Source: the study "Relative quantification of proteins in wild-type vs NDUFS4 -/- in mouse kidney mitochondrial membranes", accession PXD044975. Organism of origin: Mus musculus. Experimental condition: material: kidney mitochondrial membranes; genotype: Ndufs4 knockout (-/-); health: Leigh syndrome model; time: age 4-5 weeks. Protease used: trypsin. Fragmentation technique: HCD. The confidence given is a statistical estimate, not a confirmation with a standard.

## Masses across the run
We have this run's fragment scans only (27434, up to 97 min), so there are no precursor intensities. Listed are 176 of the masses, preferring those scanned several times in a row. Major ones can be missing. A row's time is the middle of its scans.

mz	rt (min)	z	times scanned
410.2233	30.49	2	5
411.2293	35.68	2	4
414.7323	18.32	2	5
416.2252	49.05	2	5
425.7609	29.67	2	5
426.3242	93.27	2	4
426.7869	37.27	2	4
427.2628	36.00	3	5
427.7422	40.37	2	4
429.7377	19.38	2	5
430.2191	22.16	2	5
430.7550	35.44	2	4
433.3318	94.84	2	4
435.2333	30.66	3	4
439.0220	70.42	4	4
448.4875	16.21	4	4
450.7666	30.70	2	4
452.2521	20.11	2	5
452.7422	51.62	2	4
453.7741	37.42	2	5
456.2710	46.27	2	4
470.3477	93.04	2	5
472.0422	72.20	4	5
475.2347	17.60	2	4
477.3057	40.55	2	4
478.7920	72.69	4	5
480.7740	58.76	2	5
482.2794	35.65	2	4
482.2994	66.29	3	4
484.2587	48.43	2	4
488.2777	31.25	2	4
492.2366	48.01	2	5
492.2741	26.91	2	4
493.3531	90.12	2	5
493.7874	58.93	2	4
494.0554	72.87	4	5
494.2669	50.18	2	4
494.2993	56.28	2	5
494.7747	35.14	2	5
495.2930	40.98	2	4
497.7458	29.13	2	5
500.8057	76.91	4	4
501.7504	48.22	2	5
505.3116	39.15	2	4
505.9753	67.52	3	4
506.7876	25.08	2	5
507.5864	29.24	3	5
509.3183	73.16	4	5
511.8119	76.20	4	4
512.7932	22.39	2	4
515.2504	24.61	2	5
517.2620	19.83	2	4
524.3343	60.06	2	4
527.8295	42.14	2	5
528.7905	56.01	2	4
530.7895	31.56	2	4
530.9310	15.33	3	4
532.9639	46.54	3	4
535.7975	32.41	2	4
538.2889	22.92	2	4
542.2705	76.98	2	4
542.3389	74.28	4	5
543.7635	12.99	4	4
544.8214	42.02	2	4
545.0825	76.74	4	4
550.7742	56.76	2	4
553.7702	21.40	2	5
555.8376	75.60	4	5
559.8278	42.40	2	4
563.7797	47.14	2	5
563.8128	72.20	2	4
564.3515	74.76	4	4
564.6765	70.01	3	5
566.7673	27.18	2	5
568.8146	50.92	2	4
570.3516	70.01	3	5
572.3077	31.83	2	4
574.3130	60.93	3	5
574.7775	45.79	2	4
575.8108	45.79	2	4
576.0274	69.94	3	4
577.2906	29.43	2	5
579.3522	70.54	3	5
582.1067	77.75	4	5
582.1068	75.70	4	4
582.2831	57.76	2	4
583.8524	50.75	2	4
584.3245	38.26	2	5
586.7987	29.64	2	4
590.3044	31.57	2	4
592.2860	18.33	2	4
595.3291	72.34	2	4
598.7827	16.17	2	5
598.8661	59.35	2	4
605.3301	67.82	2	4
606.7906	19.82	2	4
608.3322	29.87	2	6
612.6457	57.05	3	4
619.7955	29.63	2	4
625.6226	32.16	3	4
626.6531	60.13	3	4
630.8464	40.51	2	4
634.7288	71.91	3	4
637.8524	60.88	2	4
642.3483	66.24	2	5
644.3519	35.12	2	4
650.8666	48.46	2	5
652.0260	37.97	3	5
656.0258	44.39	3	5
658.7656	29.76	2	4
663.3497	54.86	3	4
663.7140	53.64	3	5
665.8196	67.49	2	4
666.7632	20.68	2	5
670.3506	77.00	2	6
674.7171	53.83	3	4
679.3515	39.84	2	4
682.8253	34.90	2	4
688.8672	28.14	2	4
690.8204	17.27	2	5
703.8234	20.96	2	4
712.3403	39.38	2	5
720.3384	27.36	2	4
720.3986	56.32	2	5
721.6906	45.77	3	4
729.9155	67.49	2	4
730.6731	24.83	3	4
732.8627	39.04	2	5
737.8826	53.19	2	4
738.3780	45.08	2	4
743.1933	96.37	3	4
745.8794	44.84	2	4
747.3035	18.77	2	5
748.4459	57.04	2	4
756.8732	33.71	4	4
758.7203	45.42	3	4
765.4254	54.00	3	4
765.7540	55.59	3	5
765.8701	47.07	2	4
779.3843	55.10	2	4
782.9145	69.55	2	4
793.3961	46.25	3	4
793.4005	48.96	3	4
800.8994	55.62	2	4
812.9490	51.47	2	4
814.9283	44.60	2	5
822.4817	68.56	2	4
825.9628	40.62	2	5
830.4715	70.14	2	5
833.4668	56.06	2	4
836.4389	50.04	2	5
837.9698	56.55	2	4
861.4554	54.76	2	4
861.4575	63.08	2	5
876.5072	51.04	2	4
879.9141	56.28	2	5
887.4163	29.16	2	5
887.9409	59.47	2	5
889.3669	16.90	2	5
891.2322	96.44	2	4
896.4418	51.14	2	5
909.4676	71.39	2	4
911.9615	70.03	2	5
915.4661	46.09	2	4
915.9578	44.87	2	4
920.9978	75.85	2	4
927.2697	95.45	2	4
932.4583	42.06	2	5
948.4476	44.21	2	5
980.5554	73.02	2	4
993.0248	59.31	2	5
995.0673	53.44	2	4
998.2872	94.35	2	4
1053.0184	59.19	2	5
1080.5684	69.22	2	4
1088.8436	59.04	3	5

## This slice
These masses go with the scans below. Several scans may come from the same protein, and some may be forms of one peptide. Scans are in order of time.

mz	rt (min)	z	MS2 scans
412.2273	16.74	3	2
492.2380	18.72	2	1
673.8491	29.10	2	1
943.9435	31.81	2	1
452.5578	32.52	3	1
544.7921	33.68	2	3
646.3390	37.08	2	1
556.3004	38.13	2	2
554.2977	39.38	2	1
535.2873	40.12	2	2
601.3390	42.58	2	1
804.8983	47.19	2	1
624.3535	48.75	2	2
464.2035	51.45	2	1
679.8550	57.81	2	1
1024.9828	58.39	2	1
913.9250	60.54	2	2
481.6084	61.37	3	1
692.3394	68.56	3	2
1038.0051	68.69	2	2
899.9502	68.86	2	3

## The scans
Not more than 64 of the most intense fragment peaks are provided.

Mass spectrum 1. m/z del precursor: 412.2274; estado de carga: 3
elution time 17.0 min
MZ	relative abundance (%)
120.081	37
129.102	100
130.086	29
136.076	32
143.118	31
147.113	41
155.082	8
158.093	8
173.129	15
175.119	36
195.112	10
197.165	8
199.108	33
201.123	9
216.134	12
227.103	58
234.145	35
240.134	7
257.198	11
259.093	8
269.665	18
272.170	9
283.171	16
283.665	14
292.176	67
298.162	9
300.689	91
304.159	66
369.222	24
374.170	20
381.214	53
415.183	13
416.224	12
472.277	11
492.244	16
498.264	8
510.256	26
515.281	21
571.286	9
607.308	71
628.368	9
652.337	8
Identified fragments: 120.081 [Imm-F], 129.102 [b2(2+)], 130.086 [y1-NH3], 147.113 [y1], 199.108 [internal-PE-CO], 216.134 [y2-H2O], 227.103 [internal-PE], 234.145 [y2], 257.198 [b2], 259.093 [internal-EE], 304.159 [y5(2+)], 374.170 [internal-PEF], 381.214 [y3], 492.244 [y4-H2O], 510.256 [y4], 515.281 [b4], 607.308 [y5], 628.368 [b5]
Best candidate: KKEEIPEFSK (0.99)
Source protein: NADPH--cytochrome P450 reductase (Por, P37040)

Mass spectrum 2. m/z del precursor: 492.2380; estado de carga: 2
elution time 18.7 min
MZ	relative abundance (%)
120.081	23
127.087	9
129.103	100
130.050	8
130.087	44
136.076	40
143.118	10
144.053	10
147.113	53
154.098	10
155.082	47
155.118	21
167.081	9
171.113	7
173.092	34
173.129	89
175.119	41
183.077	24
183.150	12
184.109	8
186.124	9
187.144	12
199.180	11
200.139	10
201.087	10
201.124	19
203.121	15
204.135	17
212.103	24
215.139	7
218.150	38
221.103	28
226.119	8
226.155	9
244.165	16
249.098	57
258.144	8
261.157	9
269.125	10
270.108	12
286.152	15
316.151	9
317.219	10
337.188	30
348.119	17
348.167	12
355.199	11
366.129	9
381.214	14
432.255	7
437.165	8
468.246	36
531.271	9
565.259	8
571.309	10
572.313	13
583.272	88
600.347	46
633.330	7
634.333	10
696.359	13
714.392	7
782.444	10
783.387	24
Identified fragments: 129.103 [y1-H2O], 130.087 [y1-NH3], 136.076 [Imm-Y], 147.113 [y1], 173.092 [a2], 183.077 [b2-H2O], 200.139 [y2-H2O], 201.087 [b2], 201.124 [y2-NH3], 218.150 [y2], 270.108 [b3-H2O], 316.151 [internal-SID], 348.119 [internal-DSY-H2O], 366.129 [internal-DSY], 381.214 [y3], 437.165 [internal-DSYA], 468.246 [y4], 565.259 [y5-H2O], 583.272 [y5], 696.359 [y6], 783.387 [y7]
Best candidate: EASIDSYAK (0.99)
Source protein: Carnitine O-palmitoyltransferase 1, liver isoform (Cpt1a, P97742)

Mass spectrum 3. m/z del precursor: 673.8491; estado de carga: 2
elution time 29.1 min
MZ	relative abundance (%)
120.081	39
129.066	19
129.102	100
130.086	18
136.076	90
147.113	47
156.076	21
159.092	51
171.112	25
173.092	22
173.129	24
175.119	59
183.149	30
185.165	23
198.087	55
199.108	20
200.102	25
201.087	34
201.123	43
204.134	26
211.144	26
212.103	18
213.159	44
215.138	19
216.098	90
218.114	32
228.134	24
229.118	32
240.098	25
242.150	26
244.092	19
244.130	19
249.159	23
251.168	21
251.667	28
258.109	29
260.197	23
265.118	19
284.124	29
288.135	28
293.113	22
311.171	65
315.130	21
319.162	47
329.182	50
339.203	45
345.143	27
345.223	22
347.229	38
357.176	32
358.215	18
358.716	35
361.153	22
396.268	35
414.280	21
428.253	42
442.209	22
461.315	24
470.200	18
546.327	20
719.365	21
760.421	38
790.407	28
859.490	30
Identified fragments: 175.119 [y1], 198.087 [b2-H2O], 216.098 [b2], 345.223 [y3], 719.365 [y7], 790.407 [y8]
Best candidate: QSVEIAGTTDGIR (0.65) or something unlisted (0.35)
Source protein: Long-chain-fatty-acid--CoA ligase 1 (Acsl1, P41216), if the peptide is right

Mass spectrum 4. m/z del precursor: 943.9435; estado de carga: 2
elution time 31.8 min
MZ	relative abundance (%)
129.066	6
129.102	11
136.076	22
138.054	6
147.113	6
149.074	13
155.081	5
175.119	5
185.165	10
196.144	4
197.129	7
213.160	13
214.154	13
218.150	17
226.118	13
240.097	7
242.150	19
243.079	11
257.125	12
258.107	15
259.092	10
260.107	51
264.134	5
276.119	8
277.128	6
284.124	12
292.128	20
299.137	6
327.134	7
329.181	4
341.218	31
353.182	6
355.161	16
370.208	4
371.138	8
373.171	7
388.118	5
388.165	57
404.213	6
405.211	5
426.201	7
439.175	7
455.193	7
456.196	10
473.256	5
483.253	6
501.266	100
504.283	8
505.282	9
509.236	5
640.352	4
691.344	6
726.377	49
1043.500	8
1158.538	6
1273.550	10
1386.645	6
Identified fragments: 129.102 [y1-H2O], 147.113 [y1], 155.081 [internal-PG], 214.154 [internal-QI-CO], 218.150 [y2], 226.118 [internal-PQ], 240.097 [internal-GEA-H2O], 242.150 [internal-QI], 243.079 [b2-NH3], 257.125 [internal-QQ], 258.107 [internal-GEA], 260.107 [b2], 284.124 [internal-PGE], 329.181 [y3-H2O], 355.161 [internal-EPQ], 370.208 [internal-QQI], 371.138 [b3-NH3], 388.165 [b3], 404.213 [y4], 483.253 [y5-H2O], 501.266 [y5], 509.236 [internal-PQPGE], 726.377 [y7], 1043.500 [y10], 1273.550 [y12]
Best candidate: MQQILDDTSEPQPGEAK (0.99)
Source protein: Carnitine O-palmitoyltransferase 1, liver isoform (Cpt1a, P97742)

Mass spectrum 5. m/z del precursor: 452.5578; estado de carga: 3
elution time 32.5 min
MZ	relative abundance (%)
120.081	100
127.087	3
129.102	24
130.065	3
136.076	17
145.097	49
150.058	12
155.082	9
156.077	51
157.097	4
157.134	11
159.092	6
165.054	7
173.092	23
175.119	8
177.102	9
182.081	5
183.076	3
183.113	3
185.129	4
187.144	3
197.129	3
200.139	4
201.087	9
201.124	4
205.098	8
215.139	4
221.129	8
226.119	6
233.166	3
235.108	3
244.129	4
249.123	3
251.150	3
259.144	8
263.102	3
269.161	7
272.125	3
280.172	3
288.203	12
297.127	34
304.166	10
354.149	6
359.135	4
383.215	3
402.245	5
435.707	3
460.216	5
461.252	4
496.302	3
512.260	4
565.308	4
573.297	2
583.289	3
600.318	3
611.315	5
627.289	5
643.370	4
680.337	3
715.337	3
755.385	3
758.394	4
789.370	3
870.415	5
Identified fragments: 145.097 [a2], 155.082 [b2-H2O], 156.077 [y1], 159.092 [Imm-W], 173.092 [b2], 251.150 [y2-H2O], 269.161 [y2], 272.125 [internal-AEA], 359.135 [internal-DGW], 435.707 [y7(2+)], 512.260 [y4], 583.289 [y10-H2O(2+)], 627.289 [y5], 755.385 [y6], 870.415 [y7]
Best candidate: TAEALDKDGWLH (0.98)
Source protein: Long-chain-fatty-acid--CoA ligase 1 (Acsl1, P41216)

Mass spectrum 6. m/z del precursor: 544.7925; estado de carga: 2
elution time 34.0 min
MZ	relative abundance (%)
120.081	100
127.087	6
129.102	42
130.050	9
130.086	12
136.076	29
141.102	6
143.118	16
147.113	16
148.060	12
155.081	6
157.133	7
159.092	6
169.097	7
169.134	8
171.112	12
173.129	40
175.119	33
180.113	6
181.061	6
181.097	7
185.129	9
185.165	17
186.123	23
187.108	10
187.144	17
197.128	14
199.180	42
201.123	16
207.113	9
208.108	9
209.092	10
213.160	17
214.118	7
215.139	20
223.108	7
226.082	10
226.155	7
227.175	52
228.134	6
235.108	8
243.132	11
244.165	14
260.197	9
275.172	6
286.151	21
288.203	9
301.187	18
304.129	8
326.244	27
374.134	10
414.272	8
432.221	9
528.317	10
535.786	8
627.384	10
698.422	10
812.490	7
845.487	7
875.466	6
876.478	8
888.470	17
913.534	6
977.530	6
Identified fragments: 120.081 [Imm-F], 129.102 [y1-H2O], 130.086 [y1-NH3], 147.113 [y1], 226.082 [b2-H2O], 226.155 [y2-H2O], 244.165 [y2], 301.187 [y3], 374.134 [b3-NH3], 414.272 [y4], 432.221 [internal-FAVN], 528.317 [y5], 535.786 [p-H2O(2+)], 627.384 [y6], 698.422 [y7], 845.487 [y8]
Best candidate: QDFAVNLGPK (0.99)
Source protein: Carnitine O-palmitoyltransferase 1, liver isoform (Cpt1a, P97742)

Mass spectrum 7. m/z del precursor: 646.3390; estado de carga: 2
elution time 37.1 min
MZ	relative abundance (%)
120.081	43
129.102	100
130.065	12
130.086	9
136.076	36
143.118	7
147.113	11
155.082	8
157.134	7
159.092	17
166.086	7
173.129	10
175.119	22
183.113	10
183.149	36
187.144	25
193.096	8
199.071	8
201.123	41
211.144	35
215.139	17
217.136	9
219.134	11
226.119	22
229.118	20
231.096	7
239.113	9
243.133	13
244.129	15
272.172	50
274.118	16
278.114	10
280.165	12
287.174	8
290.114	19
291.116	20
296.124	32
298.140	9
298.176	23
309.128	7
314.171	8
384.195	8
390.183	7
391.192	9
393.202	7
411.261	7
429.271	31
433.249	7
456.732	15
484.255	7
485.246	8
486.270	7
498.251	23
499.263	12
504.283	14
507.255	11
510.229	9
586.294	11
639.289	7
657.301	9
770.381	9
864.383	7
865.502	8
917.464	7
Identified fragments: 120.081 [Imm-F], 166.086 [y1], 201.123 [a2], 229.118 [b2], 456.732 [b8(2+)], 486.270 [b4-H2O], 498.251 [b9-H2O(2+)], 499.263 [y4-H2O], 504.283 [b4], 507.255 [b9(2+)], 770.381 [y7-H2O]
Best candidate: LDKFAAEHTIF (0.60) or something unlisted (0.40)
Source protein: Hydroxyacyl-coenzyme A dehydrogenase, mitochondrial (Hadh, Q61425), if the peptide is right

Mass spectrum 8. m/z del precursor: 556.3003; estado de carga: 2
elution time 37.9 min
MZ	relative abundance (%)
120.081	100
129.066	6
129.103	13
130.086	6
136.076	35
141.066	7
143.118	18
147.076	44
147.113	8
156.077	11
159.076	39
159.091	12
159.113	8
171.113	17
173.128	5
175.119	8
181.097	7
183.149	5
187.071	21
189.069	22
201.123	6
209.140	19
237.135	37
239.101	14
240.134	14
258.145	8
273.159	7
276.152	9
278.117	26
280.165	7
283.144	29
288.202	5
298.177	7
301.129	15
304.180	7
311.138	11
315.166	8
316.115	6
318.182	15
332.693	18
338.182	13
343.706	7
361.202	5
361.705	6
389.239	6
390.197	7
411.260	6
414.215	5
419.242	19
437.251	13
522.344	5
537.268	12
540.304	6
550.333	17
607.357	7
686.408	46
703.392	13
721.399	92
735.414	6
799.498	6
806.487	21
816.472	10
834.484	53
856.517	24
Identified fragments: 129.066 [y2-H2O], 147.076 [y2], 209.140 [a2], 237.135 [b2], 278.117 [y3], 304.180 [b6(2+)], 332.693 [b7(2+)], 338.182 [b3], 361.202 [b8(2+)], 419.242 [b4-H2O], 437.251 [b4], 550.333 [b5], 607.357 [b6], 703.392 [b8-H2O], 721.399 [b8], 806.487 [a9], 816.472 [b9-H2O], 834.484 [b9]
Best candidate: HVTVIGGGLMGA (0.99)
Source protein: Hydroxyacyl-coenzyme A dehydrogenase, mitochondrial (Hadh, Q61425)

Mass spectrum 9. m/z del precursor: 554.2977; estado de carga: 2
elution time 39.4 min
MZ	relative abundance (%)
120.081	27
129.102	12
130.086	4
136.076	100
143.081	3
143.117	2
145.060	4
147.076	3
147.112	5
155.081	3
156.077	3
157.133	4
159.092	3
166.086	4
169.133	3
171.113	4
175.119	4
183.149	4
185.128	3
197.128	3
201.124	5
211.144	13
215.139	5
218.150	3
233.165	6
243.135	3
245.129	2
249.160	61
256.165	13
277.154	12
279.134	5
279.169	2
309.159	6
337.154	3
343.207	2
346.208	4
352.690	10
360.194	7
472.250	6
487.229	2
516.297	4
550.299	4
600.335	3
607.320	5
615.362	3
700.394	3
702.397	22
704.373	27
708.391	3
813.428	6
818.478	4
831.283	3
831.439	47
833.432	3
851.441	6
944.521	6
Identified fragments: 136.076 [Imm-Y], 183.149 [internal-PL-CO], 211.144 [internal-PL], 215.139 [internal-LE-CO], 243.135 [internal-LE], 245.129 [y2-H2O], 249.160 [a2], 277.154 [b2], 343.207 [internal-SVR], 360.194 [y3], 472.250 [internal-ESVR], 516.297 [y4], 615.362 [y5], 702.397 [y6], 813.428 [y7-H2O], 831.439 [y7], 944.521 [y8]
Best candidate: YLESVRPLM (0.99)
Source protein: Carnitine O-palmitoyltransferase 1, liver isoform (Cpt1a, P97742)

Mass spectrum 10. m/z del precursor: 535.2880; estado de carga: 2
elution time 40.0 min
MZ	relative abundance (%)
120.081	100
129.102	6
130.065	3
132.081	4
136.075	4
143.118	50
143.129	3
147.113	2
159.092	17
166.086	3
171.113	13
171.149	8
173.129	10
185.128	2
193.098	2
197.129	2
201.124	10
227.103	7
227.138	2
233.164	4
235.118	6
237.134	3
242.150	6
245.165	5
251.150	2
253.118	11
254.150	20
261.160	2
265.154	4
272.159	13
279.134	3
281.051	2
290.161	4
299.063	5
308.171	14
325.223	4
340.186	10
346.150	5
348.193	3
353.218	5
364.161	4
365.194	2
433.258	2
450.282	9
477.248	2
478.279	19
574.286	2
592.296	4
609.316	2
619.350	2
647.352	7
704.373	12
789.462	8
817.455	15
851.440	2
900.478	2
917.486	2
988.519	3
Identified fragments: 120.081 [Imm-F], 143.118 [a2], 171.113 [b2], 185.128 [internal-IA], 227.103 [internal-PE], 233.164 [internal-LF-CO], 235.118 [internal-HP], 237.134 [internal-VH], 242.150 [b3], 253.118 [y2], 261.160 [internal-LF], 308.171 [internal-AVH], 340.186 [internal-PEL], 346.150 [internal-HPE-H2O], 348.193 [y3-H2O], 364.161 [internal-HPE], 450.282 [a5], 477.248 [internal-HPEL], 478.279 [b5], 574.286 [y5-H2O], 592.296 [y5], 704.373 [b7], 789.462 [a8], 817.455 [b8]
Best candidate: GIAVHPELFS (0.98)
Source protein: Long-chain-fatty-acid--CoA ligase 1 (Acsl1, P41216)

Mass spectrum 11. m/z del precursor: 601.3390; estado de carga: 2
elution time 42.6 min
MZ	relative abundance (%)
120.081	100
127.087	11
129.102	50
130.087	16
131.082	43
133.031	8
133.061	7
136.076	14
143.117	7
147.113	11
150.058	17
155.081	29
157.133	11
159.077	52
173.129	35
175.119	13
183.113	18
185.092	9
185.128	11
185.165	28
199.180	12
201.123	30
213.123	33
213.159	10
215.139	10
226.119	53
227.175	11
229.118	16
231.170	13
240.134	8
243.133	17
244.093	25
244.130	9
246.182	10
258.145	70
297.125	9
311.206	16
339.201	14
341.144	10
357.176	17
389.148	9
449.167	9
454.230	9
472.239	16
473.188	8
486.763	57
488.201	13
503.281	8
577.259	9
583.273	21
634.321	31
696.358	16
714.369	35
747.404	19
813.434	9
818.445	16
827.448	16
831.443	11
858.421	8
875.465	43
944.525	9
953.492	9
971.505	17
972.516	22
Identified fragments: 131.082 [a2], 159.077 [b2], 213.159 [y2-H2O], 231.170 [y2], 240.134 [b3-H2O], 258.145 [b3], 813.434 [y7-H2O], 831.443 [y7], 858.421 [b8], 944.525 [y8], 953.492 [b9-H2O], 971.505 [b9]
Best candidate: SAVLEDDKLLV (0.99)
Source protein: Long-chain-fatty-acid--CoA ligase 1 (Acsl1, P41216)

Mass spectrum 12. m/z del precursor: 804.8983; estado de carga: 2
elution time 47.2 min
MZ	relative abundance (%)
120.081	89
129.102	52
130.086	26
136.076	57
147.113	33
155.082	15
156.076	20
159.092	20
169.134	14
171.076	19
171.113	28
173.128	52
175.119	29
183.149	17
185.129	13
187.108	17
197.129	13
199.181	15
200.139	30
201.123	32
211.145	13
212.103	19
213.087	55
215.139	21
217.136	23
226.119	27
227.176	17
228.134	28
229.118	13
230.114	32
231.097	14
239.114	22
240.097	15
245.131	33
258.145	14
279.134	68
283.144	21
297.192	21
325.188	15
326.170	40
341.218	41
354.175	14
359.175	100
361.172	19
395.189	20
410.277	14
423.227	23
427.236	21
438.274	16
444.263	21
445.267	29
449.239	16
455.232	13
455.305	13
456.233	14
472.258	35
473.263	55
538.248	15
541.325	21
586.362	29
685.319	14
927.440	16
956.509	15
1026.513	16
Identified fragments: 120.081 [Imm-F], 129.102 [y1-H2O], 130.086 [y1-NH3], 147.113 [y1], 212.103 [b2-H2O], 213.087 [b2-NH3], 230.114 [b2], 258.145 [y2-H2O], 354.175 [internal-QPQ], 423.227 [y3], 455.232 [b4], 538.248 [y4], 685.319 [y5], 927.440 [y7], 1026.513 [y8]
Best candidate: TQPQQVELFDFEK (0.40) or TPQQQVELFDFEK (0.35) or something unlisted (0.25)

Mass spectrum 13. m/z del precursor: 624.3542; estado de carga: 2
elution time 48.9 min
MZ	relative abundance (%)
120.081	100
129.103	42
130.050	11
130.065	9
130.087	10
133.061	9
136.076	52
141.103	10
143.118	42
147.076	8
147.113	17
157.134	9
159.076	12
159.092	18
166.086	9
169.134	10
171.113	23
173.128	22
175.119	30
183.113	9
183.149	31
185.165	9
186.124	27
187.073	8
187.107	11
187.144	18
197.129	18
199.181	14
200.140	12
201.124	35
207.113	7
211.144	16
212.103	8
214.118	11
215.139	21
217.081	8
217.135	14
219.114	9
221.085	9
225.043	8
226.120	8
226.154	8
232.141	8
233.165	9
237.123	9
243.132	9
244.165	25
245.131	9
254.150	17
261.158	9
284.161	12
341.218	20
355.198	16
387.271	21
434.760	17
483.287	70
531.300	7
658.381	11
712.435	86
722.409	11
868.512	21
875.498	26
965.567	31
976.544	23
Identified fragments: 136.076 [Imm-Y], 159.076 [b2], 175.119 [y1], 244.165 [a3], 254.150 [b3-H2O], 355.198 [b4-H2O], 387.271 [y3], 712.435 [y6], 875.498 [y7], 976.544 [y8]
Best candidate: ASLTYPLDLVR (0.99)
Source protein: Mitochondrial coenzyme A transporter SLC25A42 (Slc25a42, Q8R0Y8)

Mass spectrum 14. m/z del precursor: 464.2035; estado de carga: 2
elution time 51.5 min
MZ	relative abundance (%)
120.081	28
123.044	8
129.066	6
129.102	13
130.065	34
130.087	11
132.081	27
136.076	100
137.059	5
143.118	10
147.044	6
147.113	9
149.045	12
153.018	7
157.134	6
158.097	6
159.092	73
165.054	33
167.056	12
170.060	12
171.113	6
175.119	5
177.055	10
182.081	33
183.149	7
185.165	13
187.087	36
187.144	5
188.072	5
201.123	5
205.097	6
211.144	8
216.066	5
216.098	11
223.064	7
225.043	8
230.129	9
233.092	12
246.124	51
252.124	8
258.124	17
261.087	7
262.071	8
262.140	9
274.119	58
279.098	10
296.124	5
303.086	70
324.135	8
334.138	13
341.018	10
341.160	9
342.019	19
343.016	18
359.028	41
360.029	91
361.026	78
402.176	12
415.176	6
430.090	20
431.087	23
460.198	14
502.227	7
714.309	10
Identified fragments: none made
Best candidate: unknown

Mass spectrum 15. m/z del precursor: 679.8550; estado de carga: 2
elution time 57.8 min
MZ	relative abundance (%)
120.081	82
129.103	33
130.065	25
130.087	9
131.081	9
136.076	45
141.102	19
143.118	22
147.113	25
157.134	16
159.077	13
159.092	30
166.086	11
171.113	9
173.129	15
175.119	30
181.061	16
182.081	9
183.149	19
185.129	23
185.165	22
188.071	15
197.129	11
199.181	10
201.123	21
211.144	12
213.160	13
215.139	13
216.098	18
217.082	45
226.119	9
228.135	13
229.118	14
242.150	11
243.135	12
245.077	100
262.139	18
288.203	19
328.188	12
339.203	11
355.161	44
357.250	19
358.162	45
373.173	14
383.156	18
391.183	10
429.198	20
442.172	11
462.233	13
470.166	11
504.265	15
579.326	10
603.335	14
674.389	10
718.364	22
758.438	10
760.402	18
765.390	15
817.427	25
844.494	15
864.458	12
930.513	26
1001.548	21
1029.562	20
Identified fragments: 129.103 [y1-H2O], 130.087 [y1-NH3], 147.113 [y1], 217.082 [a2], 245.077 [b2], 262.139 [y2], 328.188 [internal-LVD], 358.162 [b3], 373.173 [y3-H2O], 391.183 [y3], 429.198 [b4], 504.265 [y4], 603.335 [y5], 718.364 [y6], 817.427 [y7], 930.513 [y8], 1001.548 [y9]
Best candidate: DELALVDVLEDK (0.99)
Source protein: L-lactate dehydrogenase B chain (Ldhb, P16125)

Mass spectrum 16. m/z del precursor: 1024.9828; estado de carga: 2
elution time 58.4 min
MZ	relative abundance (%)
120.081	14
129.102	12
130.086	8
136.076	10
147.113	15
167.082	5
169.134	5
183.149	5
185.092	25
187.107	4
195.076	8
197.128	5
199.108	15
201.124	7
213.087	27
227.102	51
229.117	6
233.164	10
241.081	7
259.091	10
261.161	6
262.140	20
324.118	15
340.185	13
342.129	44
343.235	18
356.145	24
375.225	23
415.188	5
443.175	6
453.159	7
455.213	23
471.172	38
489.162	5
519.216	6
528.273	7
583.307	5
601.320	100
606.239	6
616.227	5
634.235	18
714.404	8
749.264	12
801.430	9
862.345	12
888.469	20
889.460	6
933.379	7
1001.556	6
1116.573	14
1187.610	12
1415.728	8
Identified fragments: 129.102 [y1-H2O], 130.086 [y1-NH3], 136.076 [Imm-Y], 147.113 [y1], 185.092 [a2], 195.076 [b2-H2O], 199.108 [internal-PE-CO], 201.124 [internal-LS], 213.087 [b2], 227.102 [internal-PE], 229.117 [internal-DL], 241.081 [internal-EE-H2O], 259.091 [internal-EE], 262.140 [y2], 324.118 [b3-H2O], 340.185 [internal-LPE], 342.129 [b3], 356.145 [internal-PEE], 375.225 [y3], 443.175 [a4], 453.159 [b4-H2O], 455.213 [internal-PEID], 471.172 [b4], 583.307 [y5-H2O], 601.320 [y5], 606.239 [a5], 616.227 [b5-H2O], 634.235 [b5], 714.404 [y6], 749.264 [b6], 801.430 [y7], 862.345 [b7], 888.469 [y8], 933.379 [b8], 1001.556 [y9], 1116.573 [y10], 1187.610 [y11], 1415.728 [y13]
Best candidate: DPEEYDLADLSSLPEIDK (0.99)
Source protein: NADPH--cytochrome P450 reductase (Por, P37040)

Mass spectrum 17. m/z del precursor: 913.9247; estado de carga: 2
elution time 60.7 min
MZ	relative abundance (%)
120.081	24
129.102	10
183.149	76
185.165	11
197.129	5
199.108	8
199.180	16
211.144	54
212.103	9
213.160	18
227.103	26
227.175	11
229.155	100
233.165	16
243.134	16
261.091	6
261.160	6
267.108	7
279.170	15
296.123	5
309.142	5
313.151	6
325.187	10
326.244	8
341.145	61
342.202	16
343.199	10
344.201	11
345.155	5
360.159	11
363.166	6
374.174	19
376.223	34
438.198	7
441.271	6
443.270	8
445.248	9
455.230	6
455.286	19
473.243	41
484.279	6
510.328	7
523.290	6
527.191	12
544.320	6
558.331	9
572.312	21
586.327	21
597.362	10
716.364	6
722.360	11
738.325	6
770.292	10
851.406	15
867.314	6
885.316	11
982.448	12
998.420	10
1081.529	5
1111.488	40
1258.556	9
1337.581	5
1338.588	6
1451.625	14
Identified fragments: 120.081 [Imm-F], 211.144 [y2-H2O], 229.155 [y2], 233.165 [a2], 261.160 [b2], 325.187 [y3-H2O], 341.145 [internal-PEN], 342.202 [internal-ILD], 343.199 [y3], 438.198 [internal-PENP], 527.191 [internal-HEME], 1258.556 [b10], 1338.588 [y11]
Best candidate: FILDGWHEMEPENPL (0.75) or something unlisted (0.25)
Source protein: Hydroxyacyl-coenzyme A dehydrogenase, mitochondrial (Hadh, Q61425), if the peptide is right

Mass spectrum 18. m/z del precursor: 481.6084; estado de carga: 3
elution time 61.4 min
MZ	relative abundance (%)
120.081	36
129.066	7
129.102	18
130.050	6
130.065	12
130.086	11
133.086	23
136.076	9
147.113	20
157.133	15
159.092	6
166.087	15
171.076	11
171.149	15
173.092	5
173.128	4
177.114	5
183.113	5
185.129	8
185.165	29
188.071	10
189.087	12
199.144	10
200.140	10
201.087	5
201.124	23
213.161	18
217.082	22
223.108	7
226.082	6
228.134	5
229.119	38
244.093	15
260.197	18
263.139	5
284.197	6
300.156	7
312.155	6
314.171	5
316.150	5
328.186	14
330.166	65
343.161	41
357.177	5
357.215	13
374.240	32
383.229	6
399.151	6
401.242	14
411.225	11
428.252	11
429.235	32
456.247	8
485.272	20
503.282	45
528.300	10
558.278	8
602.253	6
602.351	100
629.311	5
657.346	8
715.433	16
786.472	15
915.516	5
Identified fragments: 129.102 [y1-H2O], 130.086 [y1-NH3], 147.113 [y1], 157.133 [internal-AI-CO], 171.149 [internal-VV-CO], 173.092 [internal-EA-CO], 185.129 [internal-AI], 185.165 [internal-LV-CO], 189.087 [a2], 199.144 [internal-VV], 200.140 [internal-NL-CO], 201.087 [internal-EA], 201.124 [internal-DL-CO], 213.161 [internal-LV], 217.082 [b2], 226.082 [internal-EN-H2O], 228.134 [internal-NL], 229.119 [internal-DL], 244.093 [internal-EN], 260.197 [y2], 284.197 [internal-AIV], 300.156 [internal-VEA], 312.155 [b3-H2O], 314.171 [internal-EAI], 328.186 [internal-DLV], 330.166 [b3], 343.161 [internal-VEN], 357.177 [internal-ENL], 357.215 [y3-NH3], 374.240 [y3], 401.242 [a4], 411.225 [b4-H2O], 429.235 [b4], 456.247 [internal-IVEN], 485.272 [y4-H2O], 503.282 [y4], 528.300 [b5], 602.351 [y5], 657.346 [b6], 715.433 [y6], 786.472 [y7], 915.516 [y8]
Best candidate: TDLVVEAIVENLK (0.99)
Source protein: Hydroxyacyl-coenzyme A dehydrogenase, mitochondrial (Hadh, Q61425)

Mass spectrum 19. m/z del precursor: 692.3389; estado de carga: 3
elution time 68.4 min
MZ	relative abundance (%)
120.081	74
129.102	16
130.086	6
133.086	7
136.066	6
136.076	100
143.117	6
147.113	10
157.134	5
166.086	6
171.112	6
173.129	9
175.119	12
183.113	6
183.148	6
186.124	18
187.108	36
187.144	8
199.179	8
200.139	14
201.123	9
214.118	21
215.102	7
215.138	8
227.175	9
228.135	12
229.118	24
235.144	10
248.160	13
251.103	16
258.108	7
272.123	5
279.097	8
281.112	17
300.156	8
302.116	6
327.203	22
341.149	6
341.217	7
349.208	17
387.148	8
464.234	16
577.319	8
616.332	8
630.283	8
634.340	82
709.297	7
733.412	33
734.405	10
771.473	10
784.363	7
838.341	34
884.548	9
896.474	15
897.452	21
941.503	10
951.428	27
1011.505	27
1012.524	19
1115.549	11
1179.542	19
Identified fragments: 120.081 [Imm-F], 129.102 [y1-H2O], 130.086 [y1-NH3], 136.076 [Imm-Y], 143.117 [internal-GL-CO], 147.113 [y1], 171.112 [internal-GL], 199.179 [internal-LL-CO], 201.123 [internal-LD-CO], 227.175 [internal-LL], 229.118 [internal-LD], 248.160 [y2], 251.103 [internal-DY-CO], 279.097 [internal-DY], 302.116 [internal-PM(+15.99)G], 349.208 [y3], 464.234 [y4], 577.319 [y5], 616.332 [y6-H2O], 634.340 [y6], 709.297 [b6], 733.412 [y7], 838.341 [b7], 896.474 [y8], 951.428 [b8], 1011.505 [y9], 1179.542 [b10]
Best candidate: YPM(+15.99)GPFELLDYVGLDTTK (0.98)
Source protein: Hydroxyacyl-coenzyme A dehydrogenase, mitochondrial (Hadh, Q61425)

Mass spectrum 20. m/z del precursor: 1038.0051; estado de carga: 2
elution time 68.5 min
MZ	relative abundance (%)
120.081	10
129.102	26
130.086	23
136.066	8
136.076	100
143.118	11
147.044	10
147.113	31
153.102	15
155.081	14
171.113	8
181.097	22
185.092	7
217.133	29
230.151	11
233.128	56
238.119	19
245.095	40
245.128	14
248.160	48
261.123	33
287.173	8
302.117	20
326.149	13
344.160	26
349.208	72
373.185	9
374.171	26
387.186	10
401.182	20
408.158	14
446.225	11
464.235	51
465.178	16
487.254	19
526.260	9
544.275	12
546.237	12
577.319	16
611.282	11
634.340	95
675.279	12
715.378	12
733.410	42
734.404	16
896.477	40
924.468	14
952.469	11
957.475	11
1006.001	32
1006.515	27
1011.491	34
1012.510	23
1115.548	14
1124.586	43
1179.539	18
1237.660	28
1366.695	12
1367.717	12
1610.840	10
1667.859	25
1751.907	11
The same neutral mass as scan 19, in a different charge state and at about the same time. The peaks in common include scan 19's y2, y3, y4, y5, y6, y7, y8 and y9.
Identified fragments: 120.081 [Imm-F], 129.102 [y1-H2O], 130.086 [y1-NH3], 136.076 [Imm-Y], 143.118 [internal-GL-CO], 147.113 [y1], 155.081 [internal-GP], 171.113 [internal-GL], 217.133 [internal-PF-CO], 230.151 [y2-H2O], 233.128 [a2], 245.095 [internal-PM(+15.99)], 245.128 [internal-PF], 248.160 [y2], 261.123 [b2], 302.117 [internal-PM(+15.99)G], 344.160 [b3-CH4SO], 349.208 [y3], 374.171 [internal-PFE], 387.186 [internal-GLDT], 401.182 [b4-CH4SO], 408.158 [b3], 446.225 [y4-H2O], 464.235 [y4], 465.178 [b4], 487.254 [internal-PFEL], 546.237 [internal-PM(+15.99)GPF], 577.319 [y5], 634.340 [y6], 675.279 [internal-PM(+15.99)GPFE], 733.410 [y7], 896.477 [y8], 1006.001 [p-CH4SO(2+)], 1011.491 [y9], 1115.548 [b10-CH4SO], 1124.586 [y10], 1179.539 [b10], 1237.660 [y11], 1366.695 [y12], 1610.840 [y14], 1667.859 [y15]
Best candidate: YPM(+15.99)GPFELLDYVGLDTTK (0.99)
Source protein: Hydroxyacyl-coenzyme A dehydrogenase, mitochondrial (Hadh, Q61425)

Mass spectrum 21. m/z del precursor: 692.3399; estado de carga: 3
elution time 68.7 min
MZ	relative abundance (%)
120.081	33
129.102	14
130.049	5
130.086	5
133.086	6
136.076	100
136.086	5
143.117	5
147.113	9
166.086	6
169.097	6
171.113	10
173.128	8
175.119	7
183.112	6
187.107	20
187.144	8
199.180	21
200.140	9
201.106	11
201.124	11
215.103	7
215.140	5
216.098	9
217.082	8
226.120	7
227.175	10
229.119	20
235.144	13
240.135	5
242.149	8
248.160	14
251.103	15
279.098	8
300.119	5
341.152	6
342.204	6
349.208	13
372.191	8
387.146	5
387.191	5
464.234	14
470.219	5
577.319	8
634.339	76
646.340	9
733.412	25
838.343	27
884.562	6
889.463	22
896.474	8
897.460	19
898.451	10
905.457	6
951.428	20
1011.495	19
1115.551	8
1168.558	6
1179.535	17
The same neutral mass as scan 20, at another charge and at about the same time. Shared peaks include scan 20's y2, y3, y4, y5, y6, y7, y8 and y9.
Identified fragments: 120.081 [Imm-F], 129.102 [y1-H2O], 130.086 [y1-NH3], 136.076 [Imm-Y], 143.117 [internal-GL-CO], 147.113 [y1], 171.113 [internal-GL], 199.180 [internal-LL-CO], 201.124 [internal-LD-CO], 217.082 [internal-DT], 227.175 [internal-LL], 229.119 [internal-LD], 248.160 [y2], 251.103 [internal-DY-CO], 279.098 [internal-DY], 342.204 [internal-LLD], 349.208 [y3], 464.234 [y4], 577.319 [y5], 634.339 [y6], 733.412 [y7], 838.343 [b7], 896.474 [y8], 951.428 [b8], 1011.495 [y9], 1179.535 [b10]
Best candidate: YPM(+15.99)GPFELLDYVGLDTTK (0.98)
Source protein: Hydroxyacyl-coenzyme A dehydrogenase, mitochondrial (Hadh, Q61425)

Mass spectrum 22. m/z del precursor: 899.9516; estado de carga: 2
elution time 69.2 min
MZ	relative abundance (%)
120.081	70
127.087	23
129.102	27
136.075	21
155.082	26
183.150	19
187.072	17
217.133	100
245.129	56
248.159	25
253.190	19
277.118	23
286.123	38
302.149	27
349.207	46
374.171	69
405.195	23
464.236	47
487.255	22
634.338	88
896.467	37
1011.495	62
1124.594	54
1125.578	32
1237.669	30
Relative to scan 19, the neutral mass is about 276.11 Da lighter. Shared peaks include that scan's y2, y3, y4, y6, y8 and y9.
Identified fragments: 120.081 [Imm-F], 127.087 [internal-GP-CO], 129.102 [y1-H2O], 136.075 [Imm-Y], 155.082 [internal-GP], 217.133 [internal-PF-CO], 245.129 [internal-PF], 248.159 [y2], 277.118 [internal-FE], 286.123 [b3], 302.149 [internal-GPF], 349.207 [y3], 374.171 [internal-PFE], 464.236 [y4], 487.255 [internal-PFEL], 634.338 [y6], 896.467 [y8], 1011.495 [y9], 1237.669 [y11]
Best candidate: MGPFELLDYVGLDTTK (0.99)
Source protein: Hydroxyacyl-coenzyme A dehydrogenase, mitochondrial (Hadh, Q61425)

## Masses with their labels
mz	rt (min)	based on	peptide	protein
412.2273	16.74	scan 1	KKEEIPEFSK	Por
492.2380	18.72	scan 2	EASIDSYAK	Cpt1a
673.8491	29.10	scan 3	QSVEIAGTTDGIR (uncertain)	Acsl1, if the peptide is right
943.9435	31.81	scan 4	MQQILDDTSEPQPGEAK	Cpt1a
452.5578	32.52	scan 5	TAEALDKDGWLH	Acsl1
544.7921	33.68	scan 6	QDFAVNLGPK	Cpt1a
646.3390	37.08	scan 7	LDKFAAEHTIF (uncertain)	Hadh, if the peptide is right
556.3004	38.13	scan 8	HVTVIGGGLMGA	Hadh
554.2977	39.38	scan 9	YLESVRPLM	Cpt1a
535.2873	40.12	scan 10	GIAVHPELFS	Acsl1
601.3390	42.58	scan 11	SAVLEDDKLLV	Acsl1
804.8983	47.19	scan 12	TQPQQVELFDFEK (only a guess)	-
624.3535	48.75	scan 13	ASLTYPLDLVR	Slc25a42
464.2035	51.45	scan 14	unlabelled	-
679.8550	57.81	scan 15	DELALVDVLEDK	Ldhb
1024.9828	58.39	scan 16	DPEEYDLADLSSLPEIDK	Por
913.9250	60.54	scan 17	FILDGWHEMEPENPL (uncertain)	Hadh, if the peptide is right
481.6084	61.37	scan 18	TDLVVEAIVENLK	Hadh
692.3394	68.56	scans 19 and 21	YPM(+15.99)GPFELLDYVGLDTTK	Hadh
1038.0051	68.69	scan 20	YPM(+15.99)GPFELLDYVGLDTTK	Hadh
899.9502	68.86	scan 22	MGPFELLDYVGLDTTK	Hadh

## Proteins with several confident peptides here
- Scans 1 and 16: 2 peptides of NADPH--cytochrome P450 reductase (Por, P37040). These scans cover residues 47-56 and 113-130 of its 678 residues.
- Scans 2, 4, 6 and 9: 4 peptides of Carnitine O-palmitoyltransferase 1, liver isoform (Cpt1a, P97742). These scans cover residues 186-194, 207-216, 363-379 and 433-441 of its 773 residues.
- Scans 5, 10 and 11: 3 peptides of Long-chain-fatty-acid--CoA ligase 1 (Acsl1, P41216). These scans cover residues 74-84, 527-538 and 656-665 of its 699 residues. Scan 3 may belong here too.
- Scans 8, 18, 19, 20, 21 and 22: 4 peptides of Hydroxyacyl-coenzyme A dehydrogenase, mitochondrial (Hadh, Q61425). These scans cover residues 29-40, 113-125 and 254-271 of its 314 residues. Scans 7 and 17 may belong here too.